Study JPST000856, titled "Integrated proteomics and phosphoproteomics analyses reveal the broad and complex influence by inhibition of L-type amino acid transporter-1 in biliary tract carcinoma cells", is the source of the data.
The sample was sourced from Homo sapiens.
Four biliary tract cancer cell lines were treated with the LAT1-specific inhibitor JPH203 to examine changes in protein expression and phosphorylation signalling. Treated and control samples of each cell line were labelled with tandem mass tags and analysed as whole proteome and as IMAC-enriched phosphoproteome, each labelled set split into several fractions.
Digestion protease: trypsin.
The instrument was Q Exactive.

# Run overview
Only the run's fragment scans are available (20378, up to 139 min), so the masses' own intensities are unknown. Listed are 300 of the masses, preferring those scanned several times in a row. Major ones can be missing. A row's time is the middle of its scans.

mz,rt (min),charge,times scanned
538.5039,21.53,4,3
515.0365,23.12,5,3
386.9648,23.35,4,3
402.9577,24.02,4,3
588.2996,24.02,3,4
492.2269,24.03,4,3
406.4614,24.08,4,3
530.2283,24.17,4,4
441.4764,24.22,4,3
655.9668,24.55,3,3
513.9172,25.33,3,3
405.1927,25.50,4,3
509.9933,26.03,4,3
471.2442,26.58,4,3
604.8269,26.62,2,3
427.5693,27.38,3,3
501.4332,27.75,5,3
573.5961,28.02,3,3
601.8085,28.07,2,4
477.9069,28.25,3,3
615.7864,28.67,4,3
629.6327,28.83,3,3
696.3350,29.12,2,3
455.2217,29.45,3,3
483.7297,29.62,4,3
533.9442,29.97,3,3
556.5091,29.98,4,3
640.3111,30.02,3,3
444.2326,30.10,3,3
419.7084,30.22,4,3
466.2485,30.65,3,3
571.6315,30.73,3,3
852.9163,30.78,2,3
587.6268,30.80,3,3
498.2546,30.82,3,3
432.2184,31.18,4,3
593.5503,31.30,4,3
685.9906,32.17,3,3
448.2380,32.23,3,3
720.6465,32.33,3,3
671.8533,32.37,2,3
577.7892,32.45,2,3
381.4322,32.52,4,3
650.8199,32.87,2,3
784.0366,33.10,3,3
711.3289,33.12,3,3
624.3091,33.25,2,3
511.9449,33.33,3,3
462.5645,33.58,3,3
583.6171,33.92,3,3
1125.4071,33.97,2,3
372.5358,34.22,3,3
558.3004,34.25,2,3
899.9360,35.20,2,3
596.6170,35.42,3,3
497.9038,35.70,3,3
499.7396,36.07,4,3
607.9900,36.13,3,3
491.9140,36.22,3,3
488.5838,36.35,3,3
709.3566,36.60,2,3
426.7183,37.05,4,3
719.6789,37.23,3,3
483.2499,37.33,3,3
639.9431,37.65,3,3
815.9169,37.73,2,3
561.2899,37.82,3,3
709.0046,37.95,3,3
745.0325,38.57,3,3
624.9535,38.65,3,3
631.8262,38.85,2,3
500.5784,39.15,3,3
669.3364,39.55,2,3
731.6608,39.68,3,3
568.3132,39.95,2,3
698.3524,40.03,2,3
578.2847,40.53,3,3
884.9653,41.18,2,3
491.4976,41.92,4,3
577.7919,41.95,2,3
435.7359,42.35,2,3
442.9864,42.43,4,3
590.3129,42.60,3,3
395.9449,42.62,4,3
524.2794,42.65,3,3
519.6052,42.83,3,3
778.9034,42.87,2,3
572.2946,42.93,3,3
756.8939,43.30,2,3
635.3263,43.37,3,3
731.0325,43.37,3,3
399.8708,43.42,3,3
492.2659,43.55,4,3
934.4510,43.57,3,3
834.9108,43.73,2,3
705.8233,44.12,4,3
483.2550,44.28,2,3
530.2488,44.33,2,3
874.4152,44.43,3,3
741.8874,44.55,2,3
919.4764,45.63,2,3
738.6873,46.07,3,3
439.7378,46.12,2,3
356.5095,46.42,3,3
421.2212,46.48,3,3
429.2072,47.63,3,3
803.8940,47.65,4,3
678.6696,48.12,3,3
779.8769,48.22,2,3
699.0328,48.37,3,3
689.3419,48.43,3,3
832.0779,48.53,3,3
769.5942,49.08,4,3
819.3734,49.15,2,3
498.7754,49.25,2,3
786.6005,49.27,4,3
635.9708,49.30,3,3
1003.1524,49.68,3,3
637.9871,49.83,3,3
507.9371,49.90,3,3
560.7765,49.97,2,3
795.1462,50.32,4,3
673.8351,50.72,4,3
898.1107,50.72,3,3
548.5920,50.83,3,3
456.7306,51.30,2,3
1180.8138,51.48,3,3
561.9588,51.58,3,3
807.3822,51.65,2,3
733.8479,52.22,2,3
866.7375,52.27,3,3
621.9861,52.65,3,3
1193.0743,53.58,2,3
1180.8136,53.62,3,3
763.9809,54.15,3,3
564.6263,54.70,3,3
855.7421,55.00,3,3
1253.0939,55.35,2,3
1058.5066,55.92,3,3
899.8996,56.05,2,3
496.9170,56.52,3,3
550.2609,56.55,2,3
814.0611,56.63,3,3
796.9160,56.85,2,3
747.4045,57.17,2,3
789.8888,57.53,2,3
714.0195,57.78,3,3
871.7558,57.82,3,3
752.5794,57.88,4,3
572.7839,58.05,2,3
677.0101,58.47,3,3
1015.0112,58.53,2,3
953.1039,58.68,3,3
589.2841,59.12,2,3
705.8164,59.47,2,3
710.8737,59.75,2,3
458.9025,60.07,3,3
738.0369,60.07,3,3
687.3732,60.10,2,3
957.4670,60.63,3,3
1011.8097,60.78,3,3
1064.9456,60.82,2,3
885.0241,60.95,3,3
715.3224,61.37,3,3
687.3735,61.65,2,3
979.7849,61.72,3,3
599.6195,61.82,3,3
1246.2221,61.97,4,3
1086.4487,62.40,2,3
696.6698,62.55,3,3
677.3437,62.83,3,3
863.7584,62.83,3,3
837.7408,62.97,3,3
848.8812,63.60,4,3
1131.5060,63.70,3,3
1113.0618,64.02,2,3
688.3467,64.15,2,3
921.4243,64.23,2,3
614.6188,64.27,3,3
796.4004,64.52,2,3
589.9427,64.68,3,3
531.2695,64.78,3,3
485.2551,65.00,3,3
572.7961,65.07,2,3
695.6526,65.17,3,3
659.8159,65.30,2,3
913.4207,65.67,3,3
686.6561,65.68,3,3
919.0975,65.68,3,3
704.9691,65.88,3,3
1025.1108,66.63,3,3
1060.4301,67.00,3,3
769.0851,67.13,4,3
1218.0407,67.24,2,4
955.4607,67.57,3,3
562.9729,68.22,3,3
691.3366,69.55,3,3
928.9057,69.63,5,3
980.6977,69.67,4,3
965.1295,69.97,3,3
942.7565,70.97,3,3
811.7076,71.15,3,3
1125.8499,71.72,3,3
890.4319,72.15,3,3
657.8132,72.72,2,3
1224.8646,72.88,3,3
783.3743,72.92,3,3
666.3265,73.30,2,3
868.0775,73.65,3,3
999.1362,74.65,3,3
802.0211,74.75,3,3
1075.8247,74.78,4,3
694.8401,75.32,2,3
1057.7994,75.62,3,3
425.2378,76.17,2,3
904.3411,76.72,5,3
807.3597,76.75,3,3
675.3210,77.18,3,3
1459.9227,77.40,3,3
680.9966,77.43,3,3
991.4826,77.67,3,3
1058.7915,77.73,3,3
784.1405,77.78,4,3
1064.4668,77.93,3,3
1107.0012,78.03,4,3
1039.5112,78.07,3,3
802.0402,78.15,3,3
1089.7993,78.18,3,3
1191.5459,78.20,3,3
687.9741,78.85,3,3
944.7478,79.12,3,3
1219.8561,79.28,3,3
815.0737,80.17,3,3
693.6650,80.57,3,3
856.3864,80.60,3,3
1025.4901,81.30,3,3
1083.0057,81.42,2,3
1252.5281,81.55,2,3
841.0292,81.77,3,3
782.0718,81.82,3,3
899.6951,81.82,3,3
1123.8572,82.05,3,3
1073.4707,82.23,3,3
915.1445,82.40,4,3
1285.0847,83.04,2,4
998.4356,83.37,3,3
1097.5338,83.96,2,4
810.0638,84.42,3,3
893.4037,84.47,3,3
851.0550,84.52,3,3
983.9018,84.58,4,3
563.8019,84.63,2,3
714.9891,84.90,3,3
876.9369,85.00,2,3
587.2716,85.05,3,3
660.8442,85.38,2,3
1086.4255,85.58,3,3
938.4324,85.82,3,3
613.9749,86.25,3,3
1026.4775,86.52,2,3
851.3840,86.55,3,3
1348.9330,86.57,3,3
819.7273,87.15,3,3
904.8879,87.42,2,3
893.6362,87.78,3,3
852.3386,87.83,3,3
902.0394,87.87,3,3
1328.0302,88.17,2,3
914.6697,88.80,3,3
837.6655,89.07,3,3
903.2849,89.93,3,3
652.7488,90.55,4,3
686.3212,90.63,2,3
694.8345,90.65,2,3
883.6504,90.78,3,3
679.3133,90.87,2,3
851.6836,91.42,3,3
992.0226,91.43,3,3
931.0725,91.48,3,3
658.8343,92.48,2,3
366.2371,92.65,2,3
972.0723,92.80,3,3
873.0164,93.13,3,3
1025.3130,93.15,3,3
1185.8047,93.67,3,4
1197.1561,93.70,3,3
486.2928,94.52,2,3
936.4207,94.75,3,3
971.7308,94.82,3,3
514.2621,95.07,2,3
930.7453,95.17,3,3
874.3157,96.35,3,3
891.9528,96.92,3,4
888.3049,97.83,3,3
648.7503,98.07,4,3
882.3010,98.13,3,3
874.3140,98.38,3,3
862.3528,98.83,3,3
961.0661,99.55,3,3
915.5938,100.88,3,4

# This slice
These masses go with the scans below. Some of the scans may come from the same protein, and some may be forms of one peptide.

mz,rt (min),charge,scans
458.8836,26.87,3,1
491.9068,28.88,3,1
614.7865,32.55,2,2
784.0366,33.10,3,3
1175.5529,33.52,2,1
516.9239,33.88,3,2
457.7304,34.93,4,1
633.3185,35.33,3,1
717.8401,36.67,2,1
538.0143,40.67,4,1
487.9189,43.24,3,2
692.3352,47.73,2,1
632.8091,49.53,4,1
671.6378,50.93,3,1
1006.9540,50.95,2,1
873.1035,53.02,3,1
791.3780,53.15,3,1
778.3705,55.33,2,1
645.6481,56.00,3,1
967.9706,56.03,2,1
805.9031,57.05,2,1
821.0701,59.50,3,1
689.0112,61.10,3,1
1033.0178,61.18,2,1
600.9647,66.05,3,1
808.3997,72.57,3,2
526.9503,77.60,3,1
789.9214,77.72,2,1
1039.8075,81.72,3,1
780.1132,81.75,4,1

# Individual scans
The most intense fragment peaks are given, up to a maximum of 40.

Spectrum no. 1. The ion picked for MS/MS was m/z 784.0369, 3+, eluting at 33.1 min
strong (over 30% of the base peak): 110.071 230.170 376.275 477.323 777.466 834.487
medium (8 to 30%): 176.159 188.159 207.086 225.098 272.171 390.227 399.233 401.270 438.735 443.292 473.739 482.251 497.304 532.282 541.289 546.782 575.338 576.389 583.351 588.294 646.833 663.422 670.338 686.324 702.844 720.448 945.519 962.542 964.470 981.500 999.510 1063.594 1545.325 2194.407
Interpreted peaks:
376.275: y1
477.323: y2
576.389: y3
663.422: y4
720.448: y5
777.466: y6
834.487: y7
962.542: y8
1063.594: y9
443.292: b2
945.519: y8-NH3
497.304: b3-NH3
583.351: b4-H3PO4
207.086: SH-H2O internal
225.098: SH internal
110.071: imm(H)
230.170: cleaved tag
First choice: [TMT6plex]-GRAS[Phospho]SHS[Phospho]SQTQGGGSVTK[TMT6plex]
Est. probability: 0.30
Alternative assignments: [TMT6plex]-GRAS[Phospho]S[Phospho]HSSQTQGGGSVTK[TMT6plex] - 0.20; [TMT6plex]-GRAS[Phospho]SHSS[Phospho]QTQGGGSVTK[TMT6plex] - 0.15; [TMT6plex]-GRASS[Phospho]HS[Phospho]SQTQGGGSVTK[TMT6plex] - 0.10; anything else - 0.25
The doubt is over which residue is modified.
Protein: Prelamin-A/C (LMNA, P02545), if the peptide is right

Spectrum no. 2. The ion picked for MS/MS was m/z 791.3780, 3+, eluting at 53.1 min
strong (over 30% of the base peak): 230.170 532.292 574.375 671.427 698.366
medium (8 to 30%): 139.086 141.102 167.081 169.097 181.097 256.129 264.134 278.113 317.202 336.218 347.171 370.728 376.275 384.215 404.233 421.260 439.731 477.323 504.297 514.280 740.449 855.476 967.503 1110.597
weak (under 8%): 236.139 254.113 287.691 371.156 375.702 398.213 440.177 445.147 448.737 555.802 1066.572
Interpreted peaks:
376.275: y1
477.323: y2
574.375: y3
287.691: y3 2+
671.427: y4
336.218: y4 2+
317.202: b1
404.233: b2
532.292: b3
740.449: y5-H3PO4
370.728: y5-H3PO4 2+
855.476: y6-H3PO4
1110.597: y9-H3PO4
555.802: y9-H3PO4 2+
514.280: b3-H2O
698.366: b5-H3PO4
967.503: b8-H3PO4
1066.572: b9-H3PO4
504.297: a3
141.102: PA-CO internal
169.097: PA internal
256.129: PAS internal
371.156: PASD internal
230.170: cleaved tag
First choice: [TMT6plex]-SSQPS[Phospho]PTAVPASDS[Phospho]PPTK[TMT6plex]
Est. probability: 0.98
Protein: MAP7 domain-containing protein 1 (MAP7D1, Q3KQU3)

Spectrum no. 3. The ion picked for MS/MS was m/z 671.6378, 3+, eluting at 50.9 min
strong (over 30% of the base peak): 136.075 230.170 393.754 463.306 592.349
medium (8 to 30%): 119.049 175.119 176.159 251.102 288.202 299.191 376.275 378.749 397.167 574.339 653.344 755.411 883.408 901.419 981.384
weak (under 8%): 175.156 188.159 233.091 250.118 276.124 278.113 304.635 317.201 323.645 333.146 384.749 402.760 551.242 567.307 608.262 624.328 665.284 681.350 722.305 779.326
Interpreted peaks:
376.275: y1
463.306: y2
592.349: y3
755.411: y4
397.167: b1
551.242: b3
608.262: b4
665.284: b5
722.305: b6
779.326: b7
981.384: b9
574.339: y3-H2O
567.307: b5-H3PO4
624.328: b6-H3PO4
681.350: b7-H3PO4
883.408: b9-H3PO4
250.118: YN-CO internal
278.113: YN internal
136.075: imm(Y)
230.170: cleaved tag
First choice: [TMT6plex]-S[Phospho]PGGGGGSDYNYESK[TMT6plex]
Est. probability: 0.99
Protein: Interleukin enhancer-binding factor 3 (ILF3, Q12906)

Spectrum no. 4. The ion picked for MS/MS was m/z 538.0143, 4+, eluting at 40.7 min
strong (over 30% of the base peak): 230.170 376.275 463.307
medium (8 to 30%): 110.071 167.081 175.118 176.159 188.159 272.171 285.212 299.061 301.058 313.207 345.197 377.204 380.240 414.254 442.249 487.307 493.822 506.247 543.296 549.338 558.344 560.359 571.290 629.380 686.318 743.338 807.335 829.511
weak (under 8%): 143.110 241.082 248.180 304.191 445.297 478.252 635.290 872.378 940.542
Interpreted peaks:
376.275: y1
463.307: y2
560.359: y3
377.204: b1
506.247: b2
635.290: b3
807.335: b5
445.297: y2-H2O
272.171: y3-NH3 2+
629.380: y4-H3PO4
493.822: y5-H3PO4 2+
558.344: y6-H3PO4 2+
442.249: b2-CH4SO
571.290: b3-CH4SO
686.318: b4-CH4SO
743.338: b5-CH4SO
872.378: b6-CH4SO
478.252: a2
230.170: cleaved tag
First choice: [TMT6plex]-M[Oxidation]EEDGEEK[TMT6plex]S[Phospho]PSK[TMT6plex]
Est. probability: 0.99
Protein: Interleukin enhancer-binding factor 3 (ILF3, Q12906)

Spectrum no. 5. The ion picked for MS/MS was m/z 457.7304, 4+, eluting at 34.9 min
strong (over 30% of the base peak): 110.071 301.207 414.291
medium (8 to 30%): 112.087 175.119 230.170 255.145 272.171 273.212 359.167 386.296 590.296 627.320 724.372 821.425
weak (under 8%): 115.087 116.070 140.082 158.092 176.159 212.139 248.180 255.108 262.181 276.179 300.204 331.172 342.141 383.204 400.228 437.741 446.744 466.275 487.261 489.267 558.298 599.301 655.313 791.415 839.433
Interpreted peaks:
175.119: y1
272.171: y2
400.228: y3
487.261: y4
558.298: y5
301.207: b1
414.291: b2
276.179: b3 2+
158.092: y1-NH3
255.145: y2-NH3
383.204: y3-NH3
627.320: y6-H3PO4
724.372: y7-H3PO4
821.425: y8-H3PO4
489.267: y9-H3PO4 2+
590.296: y11-H3PO4 2+
446.744: b6-NH3 2+
273.212: a1
386.296: a2
359.167: SDR internal
110.071: imm(H)
112.087: imm(R-NH3)
230.170: cleaved tag
First choice: [TMT6plex]-ALHSDRPPS[Phospho]ASQPR
Est. probability: 0.95
Protein: von Willebrand factor A domain-containing protein 5A (VWA5A, O00534)

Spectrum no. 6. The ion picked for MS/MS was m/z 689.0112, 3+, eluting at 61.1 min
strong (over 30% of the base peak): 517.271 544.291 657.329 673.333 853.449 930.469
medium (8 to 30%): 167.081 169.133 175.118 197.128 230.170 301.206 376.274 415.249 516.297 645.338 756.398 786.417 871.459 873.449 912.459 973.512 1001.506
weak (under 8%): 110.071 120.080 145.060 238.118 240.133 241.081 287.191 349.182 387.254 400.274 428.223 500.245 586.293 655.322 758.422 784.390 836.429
Interpreted peaks:
175.118: y1
349.182: y3
517.271: y5
287.191: b1
415.249: b2
544.291: b3
673.333: b4
786.417: b5
873.449: b6
930.469: b7
1001.506: b8
500.245: y5-NH3
586.293: y6-H3PO4
657.329: y7-H3PO4
756.398: y8-H3PO4
853.449: y9-H3PO4
655.322: b4-H2O
912.459: b7-H2O
387.254: a2
516.297: a3
645.338: a4
758.422: a5
973.512: a8
145.060: SG internal
169.133: PV-CO internal
197.128: PV internal
230.170: cleaved tag
First choice: [TMT6plex]-GQEEISGALPVAS[Phospho]PASSR
Est. probability: 0.99
Protein: Methionine synthase reductase (MTRR, Q9UBK8)

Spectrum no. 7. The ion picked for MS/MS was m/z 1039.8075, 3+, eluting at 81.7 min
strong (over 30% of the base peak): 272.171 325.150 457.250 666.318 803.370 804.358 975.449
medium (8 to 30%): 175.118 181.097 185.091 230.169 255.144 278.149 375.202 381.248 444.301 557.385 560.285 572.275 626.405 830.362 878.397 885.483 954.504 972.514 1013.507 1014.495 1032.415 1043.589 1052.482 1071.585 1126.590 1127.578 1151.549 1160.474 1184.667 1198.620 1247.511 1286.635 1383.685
Interpreted peaks:
175.118: y1
272.171: y2
457.250: y4
572.275: y5
830.362: y7
1032.415: y9
1160.474: y11
1247.511: y12
444.301: b2
557.385: b3
255.144: y2-NH3
626.405: b4-H3PO4
885.483: b7-H3PO4
972.514: b8-H3PO4
1052.482: b8-H2O
1071.585: b9-H3PO4
1151.549: b9-H2O
1184.667: b10-H3PO4
230.169: cleaved tag
First choice: [TMT6plex]-LTLS[Phospho]GSDSVILGDTTTSGASDEEDGQPR
Est. probability: 0.55
Alternative assignments: [TMT6plex]-LTLSGS[Phospho]DSVILGDTTTSGASDEEDGQPR - 0.35
The doubt is over which residue is modified.
Protein: Serine incorporator 3 (SERINC3, Q13530)

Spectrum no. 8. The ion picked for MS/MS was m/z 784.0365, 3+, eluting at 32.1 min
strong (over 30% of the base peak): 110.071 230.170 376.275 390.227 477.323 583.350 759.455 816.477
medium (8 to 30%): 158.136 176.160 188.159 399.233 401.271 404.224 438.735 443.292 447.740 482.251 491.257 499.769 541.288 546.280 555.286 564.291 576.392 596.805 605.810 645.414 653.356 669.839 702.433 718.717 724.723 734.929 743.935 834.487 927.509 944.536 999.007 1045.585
Interpreted peaks:
376.275: y1
477.323: y2
576.392: y3
443.292: b2
645.414: y4-H3PO4
702.433: y5-H3PO4
759.455: y6-H3PO4
816.477: y7-H3PO4
944.536: y8-H3PO4
1045.585: y9-H3PO4
583.350: b4-H3PO4
404.224: b6-H3PO4 2+
447.740: b7-H3PO4 2+
491.257: b8-H3PO4 2+
555.286: b9-H3PO4 2+
605.810: b10-H3PO4 2+
669.839: b11-H3PO4 2+
110.071: imm(H)
230.170: cleaved tag
First choice: [TMT6plex]-GRAS[Phospho]SHSSQTQGGGS[Phospho]VTK[TMT6plex]
Est. probability: 0.70
Alternative assignments: [TMT6plex]-GRASS[Phospho]HSSQTQGGGS[Phospho]VTK[TMT6plex] - 0.25
The doubt is over which residue is modified.
Protein: Prelamin-A/C (LMNA, P02545)

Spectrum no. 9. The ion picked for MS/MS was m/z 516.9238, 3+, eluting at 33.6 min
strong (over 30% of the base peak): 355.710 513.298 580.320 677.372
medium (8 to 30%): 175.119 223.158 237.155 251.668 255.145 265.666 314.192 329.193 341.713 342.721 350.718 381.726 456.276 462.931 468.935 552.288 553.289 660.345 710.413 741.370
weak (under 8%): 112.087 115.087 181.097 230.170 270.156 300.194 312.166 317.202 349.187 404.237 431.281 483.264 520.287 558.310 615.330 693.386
Interpreted peaks:
175.119: y1
329.193: y3
741.370: y7
317.202: b1
237.155: b2 2+
265.666: b3 2+
314.192: b4 2+
255.145: y2-NH3
312.166: y3-NH3
483.264: y5-CH4SO
580.320: y6-CH4SO
677.372: y7-CH4SO
456.276: b2-NH3
513.298: b3-NH3
710.413: b5-H3PO4
355.710: b5-H3PO4 2+
404.237: b6-H3PO4 2+
112.087: imm(R-NH3)
230.170: cleaved tag
First choice: [TMT6plex]-SRGPT[Phospho]PPAM[Oxidation]GPR
Est. probability: 0.99
Protein: MAP7 domain-containing protein 1 (MAP7D1, Q3KQU3)

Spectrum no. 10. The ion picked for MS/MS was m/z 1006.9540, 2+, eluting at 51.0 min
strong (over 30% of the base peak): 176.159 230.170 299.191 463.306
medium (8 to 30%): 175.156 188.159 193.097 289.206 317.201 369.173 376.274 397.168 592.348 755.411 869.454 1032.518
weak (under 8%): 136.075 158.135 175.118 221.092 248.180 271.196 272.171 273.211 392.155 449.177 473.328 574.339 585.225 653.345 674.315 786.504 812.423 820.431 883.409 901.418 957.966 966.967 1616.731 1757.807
The same neutral mass as scan 3, at another charge and at about the same time. Shared peaks include that scan's b1, y1, y2, y3 and y4.
Interpreted peaks:
376.274: y1
463.306: y2
592.348: y3
755.411: y4
869.454: y5
1032.518: y6
1616.731: y14
397.168: b1
574.339: y3-H2O
883.409: b9-H3PO4
369.173: a1
957.966: precursor-H3PO4 2+
136.075: imm(Y)
230.170: cleaved tag
First choice: [TMT6plex]-S[Phospho]PGGGGGSDYNYESK[TMT6plex]
Est. probability: 0.98
Protein: Interleukin enhancer-binding factor 3 (ILF3, Q12906)

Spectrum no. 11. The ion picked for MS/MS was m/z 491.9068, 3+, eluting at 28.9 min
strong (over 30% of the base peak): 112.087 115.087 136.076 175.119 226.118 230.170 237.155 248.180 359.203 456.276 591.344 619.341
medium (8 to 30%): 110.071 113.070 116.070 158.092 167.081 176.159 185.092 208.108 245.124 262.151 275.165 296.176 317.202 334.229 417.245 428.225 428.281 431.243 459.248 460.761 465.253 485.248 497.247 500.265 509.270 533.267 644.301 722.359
Interpreted peaks:
175.119: y1
262.151: y2
359.203: y3
317.202: b1
237.155: b2 2+
431.243: b5 2+
158.092: y1-NH3
245.124: y2-NH3
428.225: y4-H3PO4
456.276: b2-NH3
619.341: b3-NH3
509.270: b7-H3PO4 2+
459.248: precursor-H3PO4 3+
167.081: PS-H2O internal
185.092: PS internal
226.118: PQ internal
112.087: imm(R-NH3)
136.076: imm(Y)
230.170: cleaved tag
First choice: [TMT6plex]-SRYPQSS[Phospho]PSR
Est. probability: 0.95
Protein: UPF0606 protein KIAA1549L (KIAA1549L, Q6ZVL6)

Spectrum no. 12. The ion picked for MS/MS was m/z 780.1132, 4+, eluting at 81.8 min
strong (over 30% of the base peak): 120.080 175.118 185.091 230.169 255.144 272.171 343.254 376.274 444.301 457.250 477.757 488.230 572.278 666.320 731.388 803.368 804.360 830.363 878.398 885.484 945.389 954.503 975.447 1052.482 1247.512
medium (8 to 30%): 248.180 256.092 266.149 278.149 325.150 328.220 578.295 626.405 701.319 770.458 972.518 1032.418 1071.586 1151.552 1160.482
Interpreted peaks:
175.118: y1
272.171: y2
457.250: y4
572.278: y5
701.319: y6
830.363: y7
945.389: y8
1032.418: y9
1160.482: y11
1247.512: y12
343.254: b1
444.301: b2
255.144: y2-NH3
626.405: b4-H3PO4
770.458: b6-H3PO4
885.484: b7-H3PO4
972.518: b8-H3PO4
1052.482: b8-H2O
1071.586: b9-H3PO4
1151.552: b9-H2O
230.169: cleaved tag
First choice: [TMT6plex]-LTLS[Phospho]GSDSVILGDTTTSGASDEEDGQPR
Est. probability: 0.80
Alternative assignments: [TMT6plex]-LTLSGS[Phospho]DSVILGDTTTSGASDEEDGQPR - 0.15
The doubt is over which residue is modified.
Protein: Serine incorporator 3 (SERINC3, Q13530)

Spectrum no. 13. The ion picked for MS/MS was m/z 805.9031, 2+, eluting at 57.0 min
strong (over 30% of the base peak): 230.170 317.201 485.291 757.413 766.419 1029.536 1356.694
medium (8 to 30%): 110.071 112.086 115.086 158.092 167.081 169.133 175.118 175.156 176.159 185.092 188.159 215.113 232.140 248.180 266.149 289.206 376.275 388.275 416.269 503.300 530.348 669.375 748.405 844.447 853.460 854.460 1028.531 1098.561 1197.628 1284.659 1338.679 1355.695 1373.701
Interpreted peaks:
175.118: y1
232.140: y2
844.447: y8
1028.531: y10
317.201: b1
416.269: b2
158.092: y1-NH3
215.113: y2-NH3
485.291: b3-H3PO4
669.375: b5-H3PO4
766.419: b6-H3PO4
853.460: b7-H3PO4
289.206: a1
388.275: a2
112.086: imm(R-NH3)
230.170: cleaved tag
First choice: [TMT6plex]-SVS[Phospho]PSPSVLSEGR
Est. probability: 0.75
Alternative assignments: [TMT6plex]-SVSPS[Phospho]PSVLSEGR - 0.25
The doubt is over which residue is modified.
Protein: Calcium-dependent secretion activator 2 (CADPS2, Q86UW7)

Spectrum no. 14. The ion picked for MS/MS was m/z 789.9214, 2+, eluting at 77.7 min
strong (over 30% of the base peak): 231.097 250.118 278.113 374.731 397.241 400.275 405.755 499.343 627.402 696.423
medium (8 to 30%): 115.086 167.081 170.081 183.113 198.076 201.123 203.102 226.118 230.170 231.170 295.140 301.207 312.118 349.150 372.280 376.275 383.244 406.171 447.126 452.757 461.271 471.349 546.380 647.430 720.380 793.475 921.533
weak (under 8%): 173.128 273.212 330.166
Interpreted peaks:
231.170: y2
301.207: b1
400.275: b2
499.343: b3
627.402: b4
696.423: b5-H3PO4
793.475: b6-H3PO4
921.533: b7-H3PO4
273.212: a1
372.280: a2
471.349: a3
330.166: VTE internal
230.170: cleaved tag
First choice: [TMT6plex]-AVVQS[Phospho]PQVTEVL
Est. probability: 0.99
Protein: MAP7 domain-containing protein 1 (MAP7D1, Q3KQU3)

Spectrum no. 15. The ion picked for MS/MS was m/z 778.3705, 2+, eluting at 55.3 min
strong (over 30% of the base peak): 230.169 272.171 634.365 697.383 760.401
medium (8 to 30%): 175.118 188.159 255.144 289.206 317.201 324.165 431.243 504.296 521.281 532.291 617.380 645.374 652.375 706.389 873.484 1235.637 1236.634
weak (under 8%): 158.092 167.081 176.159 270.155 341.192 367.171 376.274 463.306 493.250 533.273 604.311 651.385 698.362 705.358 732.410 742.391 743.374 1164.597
Interpreted peaks:
175.118: y1
272.171: y2
317.201: b1
431.243: b2
532.291: b3
645.374: b4
760.401: b5
873.484: b6
158.092: y1-NH3
255.144: y2-NH3
341.192: y3-H3PO4
698.362: y6-H3PO4
742.391: b5-H2O
743.374: b5-NH3
289.206: a1
504.296: a3
617.380: a4
732.410: a5
230.169: cleaved tag
First choice: [TMT6plex]-SNTIDLPM[Oxidation]S[Phospho]PR
Est. probability: 0.99
Protein: Signal transducer and activator of transcription 3 (STAT3, P40763)

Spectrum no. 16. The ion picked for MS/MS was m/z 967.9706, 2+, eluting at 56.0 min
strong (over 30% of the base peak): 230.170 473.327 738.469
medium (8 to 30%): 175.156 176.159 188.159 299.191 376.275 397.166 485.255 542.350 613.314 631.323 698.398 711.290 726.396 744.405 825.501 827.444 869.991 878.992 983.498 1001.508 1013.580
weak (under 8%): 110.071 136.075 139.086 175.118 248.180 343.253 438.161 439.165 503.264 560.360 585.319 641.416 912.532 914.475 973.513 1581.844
Interpreted peaks:
376.275: y1
473.327: y2
397.166: b1
711.290: b4
542.350: y3-H3PO4
641.416: y4-H3PO4
738.469: y5-H3PO4
825.501: y6-H3PO4
912.532: y7-H3PO4
1013.580: y8-H3PO4
485.255: b3-H3PO4
613.314: b4-H3PO4
726.396: b5-H3PO4
827.444: b6-H3PO4
914.475: b7-H3PO4
1001.508: b8-H3PO4
230.170: cleaved tag
First choice: [TMT6plex]-S[Phospho]GEQITSSPVS[Phospho]PK[TMT6plex]
Est. probability: 0.99
Protein: Inositol hexakisphosphate and diphosphoinositol-pentakisphosphate kinase 2 (PPIP5K2, O43314)

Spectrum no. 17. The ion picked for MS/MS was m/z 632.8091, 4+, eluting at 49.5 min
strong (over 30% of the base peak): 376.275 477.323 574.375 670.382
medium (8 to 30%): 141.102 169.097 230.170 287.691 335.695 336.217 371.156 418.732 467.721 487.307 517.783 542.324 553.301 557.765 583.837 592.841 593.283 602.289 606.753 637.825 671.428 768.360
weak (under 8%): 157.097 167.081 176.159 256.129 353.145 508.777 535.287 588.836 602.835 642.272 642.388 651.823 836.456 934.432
Interpreted peaks:
376.275: y1
477.323: y2
574.375: y3
287.691: y3 2+
671.428: y4
336.217: y4 2+
768.360: b4
542.324: b3-H3PO4
670.382: b4-H3PO4
335.695: b4-H3PO4 2+
934.432: b6-H3PO4
467.721: b6-H3PO4 2+
606.753: b8-H2O 2+
602.289: b9-H3PO4 2+
642.272: b9-H2O 2+
651.823: b10-H3PO4 2+
141.102: PA-CO internal
169.097: PA internal
256.129: PAS internal
371.156: PASD internal
230.170: cleaved tag
First choice: [TMT6plex]-RSS[Phospho]QPS[Phospho]PTAVPASDSPPTK[TMT6plex]
Est. probability: 0.50
Alternative assignments: [TMT6plex]-RS[Phospho]SQPS[Phospho]PTAVPASDSPPTK[TMT6plex] - 0.50
The doubt is over which residue is modified.
Protein: MAP7 domain-containing protein 1 (MAP7D1, Q3KQU3)

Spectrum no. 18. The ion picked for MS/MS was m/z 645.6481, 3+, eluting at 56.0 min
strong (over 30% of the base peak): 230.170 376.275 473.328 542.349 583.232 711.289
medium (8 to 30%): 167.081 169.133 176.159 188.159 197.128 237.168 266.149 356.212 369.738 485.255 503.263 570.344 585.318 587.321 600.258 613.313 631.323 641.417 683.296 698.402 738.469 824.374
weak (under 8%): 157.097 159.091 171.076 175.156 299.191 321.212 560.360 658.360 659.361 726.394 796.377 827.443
The same neutral mass as scan 16, at another charge and at about the same time. The peaks in common include that scan's b4, y1 and y2.
Interpreted peaks:
376.275: y1
473.328: y2
237.168: y2 2+
583.232: b3
711.289: b4
824.374: b5
542.349: y3-H3PO4
641.417: y4-H3PO4
321.212: y4-H3PO4 2+
738.469: y5-H3PO4
369.738: y5-H3PO4 2+
356.212: b2-H3PO4
485.255: b3-H3PO4
613.313: b4-H3PO4
726.394: b5-H3PO4
827.443: b6-H3PO4
683.296: a4
796.377: a5
169.133: PV-CO internal
197.128: PV internal
230.170: cleaved tag
First choice: [TMT6plex]-S[Phospho]GEQITSSPVS[Phospho]PK[TMT6plex]
Est. probability: 0.98
Protein: Inositol hexakisphosphate and diphosphoinositol-pentakisphosphate kinase 2 (PPIP5K2, O43314)

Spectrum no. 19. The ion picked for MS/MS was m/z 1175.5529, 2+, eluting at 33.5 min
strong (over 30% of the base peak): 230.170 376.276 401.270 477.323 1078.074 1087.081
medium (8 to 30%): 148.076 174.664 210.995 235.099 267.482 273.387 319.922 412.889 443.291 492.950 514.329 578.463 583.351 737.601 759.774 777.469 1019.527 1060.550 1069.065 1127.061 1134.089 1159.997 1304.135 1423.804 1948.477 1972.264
Interpreted peaks:
376.276: y1
477.323: y2
777.469: y6
443.291: b2
514.329: b3
583.351: b4-H3PO4
230.170: cleaved tag
First choice: [TMT6plex]-GRAS[Phospho]SHSS[Phospho]QTQGGGSVTK[TMT6plex]
Est. probability: 0.15
Alternative assignments: [TMT6plex]-GRAS[Phospho]SHSSQT[Phospho]QGGGSVTK[TMT6plex] - 0.15; [TMT6plex]-GRAS[Phospho]SHS[Phospho]SQTQGGGSVTK[TMT6plex] - 0.15; [TMT6plex]-GRAS[Phospho]S[Phospho]HSSQTQGGGSVTK[TMT6plex] - 0.10; anything else - 0.45
The doubt is over which residue is modified.
Protein: Prelamin-A/C (LMNA, P02545), if the peptide is right

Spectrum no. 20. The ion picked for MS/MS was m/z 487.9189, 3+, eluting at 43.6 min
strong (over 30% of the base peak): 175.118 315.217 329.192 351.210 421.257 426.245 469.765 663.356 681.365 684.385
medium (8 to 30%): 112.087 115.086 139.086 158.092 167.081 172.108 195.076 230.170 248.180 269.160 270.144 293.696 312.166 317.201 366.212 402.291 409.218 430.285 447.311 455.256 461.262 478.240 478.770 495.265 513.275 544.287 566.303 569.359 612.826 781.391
Interpreted peaks:
175.118: y1
329.192: y3
426.245: y4
317.201: b1
430.285: b2
293.696: b3 2+
351.210: b4 2+
158.092: y1-NH3
312.166: y3-NH3
409.218: y4-NH3
495.265: y5-H3PO4
566.303: y6-H3PO4
663.356: y7-H3PO4
569.359: b3-NH3
684.385: b4-NH3
469.765: b7-H3PO4 2+
402.291: a2
455.256: precursor-H3PO4 3+
112.087: imm(R-NH3)
230.170: cleaved tag
First choice: [TMT6plex]-SLRDPAS[Phospho]PPGR
Est. probability: 0.99
Protein: DENN domain-containing protein 4B (DENND4B, O75064)

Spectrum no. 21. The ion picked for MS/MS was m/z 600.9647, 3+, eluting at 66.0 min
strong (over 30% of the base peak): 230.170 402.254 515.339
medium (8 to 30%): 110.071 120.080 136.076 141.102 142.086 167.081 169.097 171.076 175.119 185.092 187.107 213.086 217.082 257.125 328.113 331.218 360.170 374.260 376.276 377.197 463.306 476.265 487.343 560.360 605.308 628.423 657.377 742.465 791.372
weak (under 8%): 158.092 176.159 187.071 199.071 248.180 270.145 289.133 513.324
Interpreted peaks:
175.119: y1
377.197: y3
476.265: y4
605.308: y5
791.372: y7
331.218: b1
402.254: b2
515.339: b3
628.423: b4
742.465: b5
158.092: y1-NH3
289.133: y2-NH3
360.170: y3-NH3
374.260: a2
487.343: a3
187.071: GE internal
230.170: cleaved tag
First choice: [TMT6plex]-TALINST[Phospho]GEEVAMR
Est. probability: 0.60
Alternative assignments: [TMT6plex]-TALINS[Phospho]TGEEVAMR - 0.40
The doubt is over which residue is modified.
Protein: Prelamin-A/C (LMNA, P02545)

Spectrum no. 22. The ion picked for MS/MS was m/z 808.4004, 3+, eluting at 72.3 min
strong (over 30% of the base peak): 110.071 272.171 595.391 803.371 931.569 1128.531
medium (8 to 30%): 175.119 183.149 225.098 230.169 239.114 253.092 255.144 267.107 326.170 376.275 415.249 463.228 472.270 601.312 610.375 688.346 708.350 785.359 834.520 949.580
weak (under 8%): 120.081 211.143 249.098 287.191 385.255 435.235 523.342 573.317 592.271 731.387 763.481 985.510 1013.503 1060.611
Interpreted peaks:
175.119: y1
272.171: y2
385.255: y3
595.391: y5
287.191: b1
415.249: b2
472.270: b3
601.312: b4
688.346: b5
803.371: b6
1013.503: b8
1128.531: b9
255.144: y2-NH3
763.481: y7-H3PO4
834.520: y8-H3PO4
931.569: y9-H3PO4
1060.611: y10-H3PO4
785.359: b6-H2O
573.317: a4
985.510: a8
183.149: PL-CO internal
211.143: PL internal
225.098: DH-CO internal
239.114: HE-CO internal
249.098: HE-H2O internal
253.092: DH internal
267.107: HE internal
326.170: DPL internal
463.228: PLDH internal
592.271: PLDHE internal
110.071: imm(H)
230.169: cleaved tag
First choice: [TMT6plex]-GQGESDPLDHEPAVS[Phospho]PLLPR
Est. probability: 0.99
Protein: Tyrosine-protein kinase ABL1 (ABL1, P00519)

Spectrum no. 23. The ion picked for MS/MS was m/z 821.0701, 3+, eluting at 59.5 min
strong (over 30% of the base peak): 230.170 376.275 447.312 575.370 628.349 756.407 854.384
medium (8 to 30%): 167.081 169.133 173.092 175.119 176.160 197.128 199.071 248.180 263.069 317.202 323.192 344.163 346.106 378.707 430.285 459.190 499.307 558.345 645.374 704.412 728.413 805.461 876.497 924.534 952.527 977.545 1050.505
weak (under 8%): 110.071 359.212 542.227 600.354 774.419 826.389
Interpreted peaks:
376.275: y1
447.312: y2
575.370: y3
704.412: y4
805.461: y5
876.497: y6
977.545: y7
317.202: b1
430.285: b2
854.384: b5
1050.505: b7
558.345: y3-NH3
499.307: b3-H3PO4
628.349: b4-H3PO4
756.407: b5-H3PO4
952.527: b7-H3PO4
826.389: a5
169.133: PV-CO internal
173.092: TA internal
197.128: PV internal
263.069: M[Oxidation]D internal
344.163: PVM[Oxidation] internal
459.190: PVM[Oxidation]D internal
230.170: cleaved tag
First choice: [TMT6plex]-SLS[Phospho]EQPVM[Oxidation]DTATATEQAK[TMT6plex]
Est. probability: 0.99
Protein: Negative elongation factor E (NELFE, P18615)

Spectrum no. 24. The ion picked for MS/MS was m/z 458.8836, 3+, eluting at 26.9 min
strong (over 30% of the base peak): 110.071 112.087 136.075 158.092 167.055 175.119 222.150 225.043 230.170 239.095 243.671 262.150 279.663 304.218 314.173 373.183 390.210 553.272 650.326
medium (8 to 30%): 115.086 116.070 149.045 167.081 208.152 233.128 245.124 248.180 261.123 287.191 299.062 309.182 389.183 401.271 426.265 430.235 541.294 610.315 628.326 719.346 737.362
Interpreted peaks:
175.119: y1
262.150: y2
390.210: y3
553.272: y4
650.326: y5
287.191: b1
222.150: b2 2+
279.663: b3 2+
158.092: y1-NH3
245.124: y2-NH3
373.183: y3-NH3
719.346: y6-H3PO4
426.265: b2-NH3
541.294: b3-NH3
314.173: b4-H3PO4 2+
233.128: PY-CO internal
261.123: PY internal
389.183: PYQ internal
112.087: imm(R-NH3)
136.075: imm(Y)
230.170: cleaved tag
First choice: [TMT6plex]-GRDS[Phospho]PYQSR
Est. probability: 0.99
Protein: Serine/arginine-rich splicing factor 9 (SRSF9, Q13242)

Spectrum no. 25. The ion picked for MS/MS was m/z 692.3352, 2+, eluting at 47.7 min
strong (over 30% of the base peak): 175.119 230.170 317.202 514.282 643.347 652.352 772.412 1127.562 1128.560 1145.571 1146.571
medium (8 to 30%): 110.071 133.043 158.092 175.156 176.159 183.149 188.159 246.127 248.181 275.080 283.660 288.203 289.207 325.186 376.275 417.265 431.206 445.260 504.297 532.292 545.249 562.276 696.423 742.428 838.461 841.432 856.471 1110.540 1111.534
Interpreted peaks:
175.119: y1
288.203: y2
562.276: y4
772.412: y6
317.202: b1
445.260: b2
158.092: y1-NH3
431.206: y3-NH3
545.249: y4-NH3
841.432: y7-H3PO4
514.282: b3-H3PO4
838.461: b6-H3PO4
289.207: a1
417.265: a2
643.347: precursor-H3PO4 2+
275.080: NC[Carbamidomethyl] internal
325.186: PIN internal
133.043: imm(C(cam))
230.170: cleaved tag
First choice: [TMT6plex]-SQS[Phospho]PINC[Carbamidomethyl]IR
Est. probability: 0.99
Protein: PPP2R1A-PPP2R2A-interacting phosphatase regulator 1 (PABIR1, Q96E09)

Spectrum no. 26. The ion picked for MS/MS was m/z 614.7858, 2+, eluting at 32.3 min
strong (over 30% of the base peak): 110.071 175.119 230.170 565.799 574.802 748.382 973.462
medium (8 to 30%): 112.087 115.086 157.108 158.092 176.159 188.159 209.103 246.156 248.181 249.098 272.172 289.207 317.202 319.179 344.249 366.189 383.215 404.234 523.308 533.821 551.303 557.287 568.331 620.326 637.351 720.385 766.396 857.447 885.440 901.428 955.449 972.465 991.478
Interpreted peaks:
175.119: y1
246.156: y2
383.215: y3
317.202: b1
404.234: b2
551.303: b3
157.108: y1-H2O
158.092: y1-NH3
366.189: y3-NH3
620.326: b4-H3PO4
748.382: b5-H3PO4
885.440: b6-H3PO4
289.207: a1
523.308: a3
565.799: precursor-H3PO4 2+
209.103: HA internal
110.071: imm(H)
112.087: imm(R-NH3)
230.170: cleaved tag
First choice: [TMT6plex]-SSFS[Phospho]QHAR
Est. probability: 0.99
Protein: Prelamin-A/C (LMNA, P02545)

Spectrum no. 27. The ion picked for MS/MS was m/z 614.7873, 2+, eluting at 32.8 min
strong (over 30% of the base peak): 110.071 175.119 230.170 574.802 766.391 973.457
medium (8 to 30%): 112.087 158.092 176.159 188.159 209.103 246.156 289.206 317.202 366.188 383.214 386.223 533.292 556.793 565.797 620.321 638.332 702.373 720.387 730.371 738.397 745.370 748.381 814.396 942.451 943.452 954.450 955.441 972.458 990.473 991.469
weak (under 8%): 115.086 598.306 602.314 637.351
The same precursor as scan 26. A modification may sit on another residue here, which would move the fragments between the two sites. Shared peaks include scan 26's b1, y1, y2 and y3.
Interpreted peaks:
175.119: y1
246.156: y2
383.214: y3
598.306: y5
745.370: y6
317.202: b1
158.092: y1-NH3
366.188: y3-NH3
814.396: y7-H3PO4
386.223: b2-H3PO4
533.292: b3-H3PO4
620.321: b4-H3PO4
748.381: b5-H3PO4
289.206: a1
565.797: precursor-H3PO4 2+
209.103: HA internal
110.071: imm(H)
112.087: imm(R-NH3)
230.170: cleaved tag
First choice: [TMT6plex]-SS[Phospho]FSQHAR
Est. probability: 0.98
Protein: Prelamin-A/C (LMNA, P02545)

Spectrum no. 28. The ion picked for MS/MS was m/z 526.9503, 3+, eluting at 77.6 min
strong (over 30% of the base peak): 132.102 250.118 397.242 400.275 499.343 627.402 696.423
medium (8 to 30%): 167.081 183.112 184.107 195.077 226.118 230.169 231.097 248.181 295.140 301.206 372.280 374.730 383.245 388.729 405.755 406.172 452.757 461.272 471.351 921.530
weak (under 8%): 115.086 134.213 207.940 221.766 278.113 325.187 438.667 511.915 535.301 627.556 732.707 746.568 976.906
Same neutral mass as scan 14, in a different charge state and at about the same time. The peaks in common include that scan's b1, b2, b3 and b4.
Interpreted peaks:
132.102: y1
301.206: b1
400.275: b2
499.343: b3
627.402: b4
696.423: b5-H3PO4
921.530: b7-H3PO4
372.280: a2
471.351: a3
226.118: PQ internal
231.097: TE internal
325.187: PQV internal
230.169: cleaved tag
First choice: [TMT6plex]-AVVQS[Phospho]PQVTEVL
Est. probability: 0.99
Protein: MAP7 domain-containing protein 1 (MAP7D1, Q3KQU3)

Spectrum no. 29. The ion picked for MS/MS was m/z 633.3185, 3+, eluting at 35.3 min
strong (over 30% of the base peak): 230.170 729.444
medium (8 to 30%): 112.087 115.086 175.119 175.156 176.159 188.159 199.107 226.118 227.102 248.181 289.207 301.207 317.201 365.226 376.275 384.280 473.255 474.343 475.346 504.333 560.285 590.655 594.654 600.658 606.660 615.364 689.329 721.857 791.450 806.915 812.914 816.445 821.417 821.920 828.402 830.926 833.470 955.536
Interpreted peaks:
376.275: y1
504.333: y2
729.444: y4
365.226: y4 2+
955.536: y6
317.201: b1
615.364: y3-NH3
473.255: b3-H3PO4
560.285: b4-H3PO4
689.329: b5-H3PO4
289.207: a1
600.658: precursor-H3PO4 3+
112.087: imm(R-NH3)
230.170: cleaved tag
First choice: [TMT6plex]-SSS[Phospho]SERPEPQQK[TMT6plex]
Est. probability: 0.40
Alternative assignments: [TMT6plex]-SS[Phospho]SSERPEPQQK[TMT6plex] - 0.35; [TMT6plex]-SSSS[Phospho]ERPEPQQK[TMT6plex] - 0.20
The doubt is over which residue is modified.
Protein: SRSF protein kinase 2 (SRPK2, P78362)

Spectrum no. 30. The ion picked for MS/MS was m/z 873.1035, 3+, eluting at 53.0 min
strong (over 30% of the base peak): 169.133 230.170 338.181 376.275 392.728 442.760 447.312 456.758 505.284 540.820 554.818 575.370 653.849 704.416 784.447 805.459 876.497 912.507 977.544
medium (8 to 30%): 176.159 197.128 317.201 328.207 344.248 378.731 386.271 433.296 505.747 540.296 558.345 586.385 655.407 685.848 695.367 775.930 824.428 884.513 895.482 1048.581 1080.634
Relative to scan 23, this peptide measures about 156.10 Da heavier. Recurring here: scan 23's y1, y2, y3, y4, y5, y6 and y7. Moved by the same mass: that scan's b2 to 586.385 (b3 here).
Interpreted peaks:
376.275: y1
447.312: y2
575.370: y3
704.416: y4
805.459: y5
876.497: y6
977.544: y7
1048.581: y8
386.271: b1
586.385: b3
505.747: b6 2+
558.345: y3-NH3
655.407: b4-H3PO4
328.207: b4-H3PO4 2+
784.447: b5-H3PO4
392.728: b5-H3PO4 2+
912.507: b6-H3PO4
456.758: b6-H3PO4 2+
505.284: b7-H3PO4 2+
554.818: b8-H3PO4 2+
685.848: b10-H3PO4 2+
169.133: PV-CO internal
197.128: PV internal
230.170: cleaved tag
First choice: [TMT6plex]-RSLS[Phospho]EQPVM[Oxidation]DTATATEQAK[TMT6plex]
Est. probability: 0.95
Protein: Negative elongation factor E (NELFE, P18615)

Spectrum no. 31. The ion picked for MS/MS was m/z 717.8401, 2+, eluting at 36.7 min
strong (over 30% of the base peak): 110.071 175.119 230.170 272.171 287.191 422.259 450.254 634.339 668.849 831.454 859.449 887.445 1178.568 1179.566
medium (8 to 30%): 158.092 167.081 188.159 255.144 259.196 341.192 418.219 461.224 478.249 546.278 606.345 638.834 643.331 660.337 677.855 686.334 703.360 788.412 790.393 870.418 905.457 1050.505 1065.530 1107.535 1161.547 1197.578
Interpreted peaks:
175.119: y1
272.171: y2
287.191: b1
450.254: b2
634.339: b4
788.412: b6
859.449: b7
158.092: y1-NH3
255.144: y2-NH3
341.192: y3-H3PO4
478.249: y4-H3PO4
703.360: y7-H3PO4
790.393: y8-H3PO4
887.445: y9-H3PO4
1050.505: y10-H3PO4
1065.530: b9-H3PO4
259.196: a1
422.259: a2
606.345: a4
831.454: a7
668.849: precursor-H3PO4 2+
110.071: imm(H)
230.170: cleaved tag
First choice: [TMT6plex]-GYPSPGAHS[Phospho]PR
Est. probability: 0.99
Protein: Tensin-2 (TNS2, Q63HR2)

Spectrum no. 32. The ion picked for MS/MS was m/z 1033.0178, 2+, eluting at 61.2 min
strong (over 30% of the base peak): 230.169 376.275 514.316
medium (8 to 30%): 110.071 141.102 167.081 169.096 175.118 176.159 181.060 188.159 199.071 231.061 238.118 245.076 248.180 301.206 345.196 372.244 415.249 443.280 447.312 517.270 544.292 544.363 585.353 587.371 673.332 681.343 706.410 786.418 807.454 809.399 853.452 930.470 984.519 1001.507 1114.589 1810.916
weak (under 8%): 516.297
The same neutral mass as scan 6, in a different charge state and at about the same time. Shared peaks include scan 6's b2, b3, b4, b5, b7, b8, y1 and y5.
Interpreted peaks:
175.118: y1
517.270: y5
415.249: b2
544.292: b3
673.332: b4
786.418: b5
930.470: b7
1001.507: b8
1114.589: b9
853.452: y9-H3PO4
516.297: a3
230.169: cleaved tag
First choice: [TMT6plex]-GQEEISGALPVAS[Phospho]PASSR
Est. probability: 0.90
Protein: Methionine synthase reductase (MTRR, Q9UBK8)

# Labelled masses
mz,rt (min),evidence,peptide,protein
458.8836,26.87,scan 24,[TMT6plex]-GRDS[Phospho]PYQSR,SRSF9
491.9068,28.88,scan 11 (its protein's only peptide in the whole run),[TMT6plex]-SRYPQSS[Phospho]PSR,KIAA1549L (rests on one peptide)
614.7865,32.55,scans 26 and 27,[TMT6plex]-SSFS[Phospho]QHAR,LMNA
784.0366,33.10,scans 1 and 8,[TMT6plex]-GRAS[Phospho]SHSSQTQGGGS[Phospho]VTK[TMT6plex] (site uncertain),LMNA
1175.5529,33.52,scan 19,[TMT6plex]-GRAS[Phospho]SHSS[Phospho]QTQGGGSVTK[TMT6plex] (only a guess),"LMNA, if the peptide is right"
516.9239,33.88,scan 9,[TMT6plex]-SRGPT[Phospho]PPAM[Oxidation]GPR,MAP7D1
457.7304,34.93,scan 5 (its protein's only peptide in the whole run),[TMT6plex]-ALHSDRPPS[Phospho]ASQPR,VWA5A (rests on one peptide)
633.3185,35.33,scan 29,[TMT6plex]-SSS[Phospho]SERPEPQQK[TMT6plex] (site uncertain),SRPK2
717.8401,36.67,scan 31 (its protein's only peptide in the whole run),[TMT6plex]-GYPSPGAHS[Phospho]PR,TNS2 (rests on one peptide)
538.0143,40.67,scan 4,[TMT6plex]-M[Oxidation]EEDGEEK[TMT6plex]S[Phospho]PSK[TMT6plex],ILF3
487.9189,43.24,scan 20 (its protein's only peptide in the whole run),[TMT6plex]-SLRDPAS[Phospho]PPGR,DENND4B (rests on one peptide)
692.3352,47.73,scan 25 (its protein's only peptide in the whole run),[TMT6plex]-SQS[Phospho]PINC[Carbamidomethyl]IR,PABIR1 (rests on one peptide)
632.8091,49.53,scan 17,[TMT6plex]-RSS[Phospho]QPS[Phospho]PTAVPASDSPPTK[TMT6plex] (site uncertain),MAP7D1
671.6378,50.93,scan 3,[TMT6plex]-S[Phospho]PGGGGGSDYNYESK[TMT6plex],ILF3
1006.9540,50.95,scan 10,[TMT6plex]-S[Phospho]PGGGGGSDYNYESK[TMT6plex],ILF3
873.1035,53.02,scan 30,[TMT6plex]-RSLS[Phospho]EQPVM[Oxidation]DTATATEQAK[TMT6plex],NELFE
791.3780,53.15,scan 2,[TMT6plex]-SSQPS[Phospho]PTAVPASDS[Phospho]PPTK[TMT6plex],MAP7D1
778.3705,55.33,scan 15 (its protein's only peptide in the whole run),[TMT6plex]-SNTIDLPM[Oxidation]S[Phospho]PR,STAT3 (rests on one peptide)
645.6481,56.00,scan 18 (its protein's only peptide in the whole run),[TMT6plex]-S[Phospho]GEQITSSPVS[Phospho]PK[TMT6plex],PPIP5K2 (rests on one peptide)
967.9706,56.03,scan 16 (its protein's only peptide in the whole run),[TMT6plex]-S[Phospho]GEQITSSPVS[Phospho]PK[TMT6plex],PPIP5K2 (rests on one peptide)
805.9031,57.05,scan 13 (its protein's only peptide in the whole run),[TMT6plex]-SVS[Phospho]PSPSVLSEGR (site uncertain),CADPS2 (rests on one peptide)
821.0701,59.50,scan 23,[TMT6plex]-SLS[Phospho]EQPVM[Oxidation]DTATATEQAK[TMT6plex],NELFE
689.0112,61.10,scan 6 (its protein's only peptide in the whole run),[TMT6plex]-GQEEISGALPVAS[Phospho]PASSR,MTRR (rests on one peptide)
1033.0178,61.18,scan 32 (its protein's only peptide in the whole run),[TMT6plex]-GQEEISGALPVAS[Phospho]PASSR,MTRR (rests on one peptide)
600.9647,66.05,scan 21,[TMT6plex]-TALINST[Phospho]GEEVAMR (site uncertain),LMNA
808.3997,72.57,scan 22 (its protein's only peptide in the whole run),[TMT6plex]-GQGESDPLDHEPAVS[Phospho]PLLPR,ABL1 (rests on one peptide)
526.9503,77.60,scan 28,[TMT6plex]-AVVQS[Phospho]PQVTEVL,MAP7D1
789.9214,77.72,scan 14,[TMT6plex]-AVVQS[Phospho]PQVTEVL,MAP7D1
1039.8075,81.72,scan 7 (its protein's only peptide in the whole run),[TMT6plex]-LTLS[Phospho]GSDSVILGDTTTSGASDEEDGQPR (site uncertain),SERINC3 (rests on one peptide)
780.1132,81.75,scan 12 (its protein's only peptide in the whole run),[TMT6plex]-LTLS[Phospho]GSDSVILGDTTTSGASDEEDGQPR (site uncertain),SERINC3 (rests on one peptide)

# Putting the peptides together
- Scans 2, 9, 14, 17 and 28: 4 peptides of MAP7 domain-containing protein 1 (MAP7D1, Q3KQU3). These scans cover residues 93-104, 111-129 and 830-841 of its 841 residues.
- Scans 3, 4 and 10: 2 peptides of Interleukin enhancer-binding factor 3 (ILF3, Q12906). These scans cover residues 374-385 and 792-806 of its 894 residues.
- Scans 8, 21, 26 and 27: 3 peptides of Prelamin-A/C (LMNA, P02545). These scans cover residues 400-417, 428-435 and 528-541 of its 664 residues. Scans 1 and 19 may belong here too.
- Scans 23 and 30: 2 peptides of Negative elongation factor E (NELFE, P18615). These scans cover residues 48-66 of its 380 residues.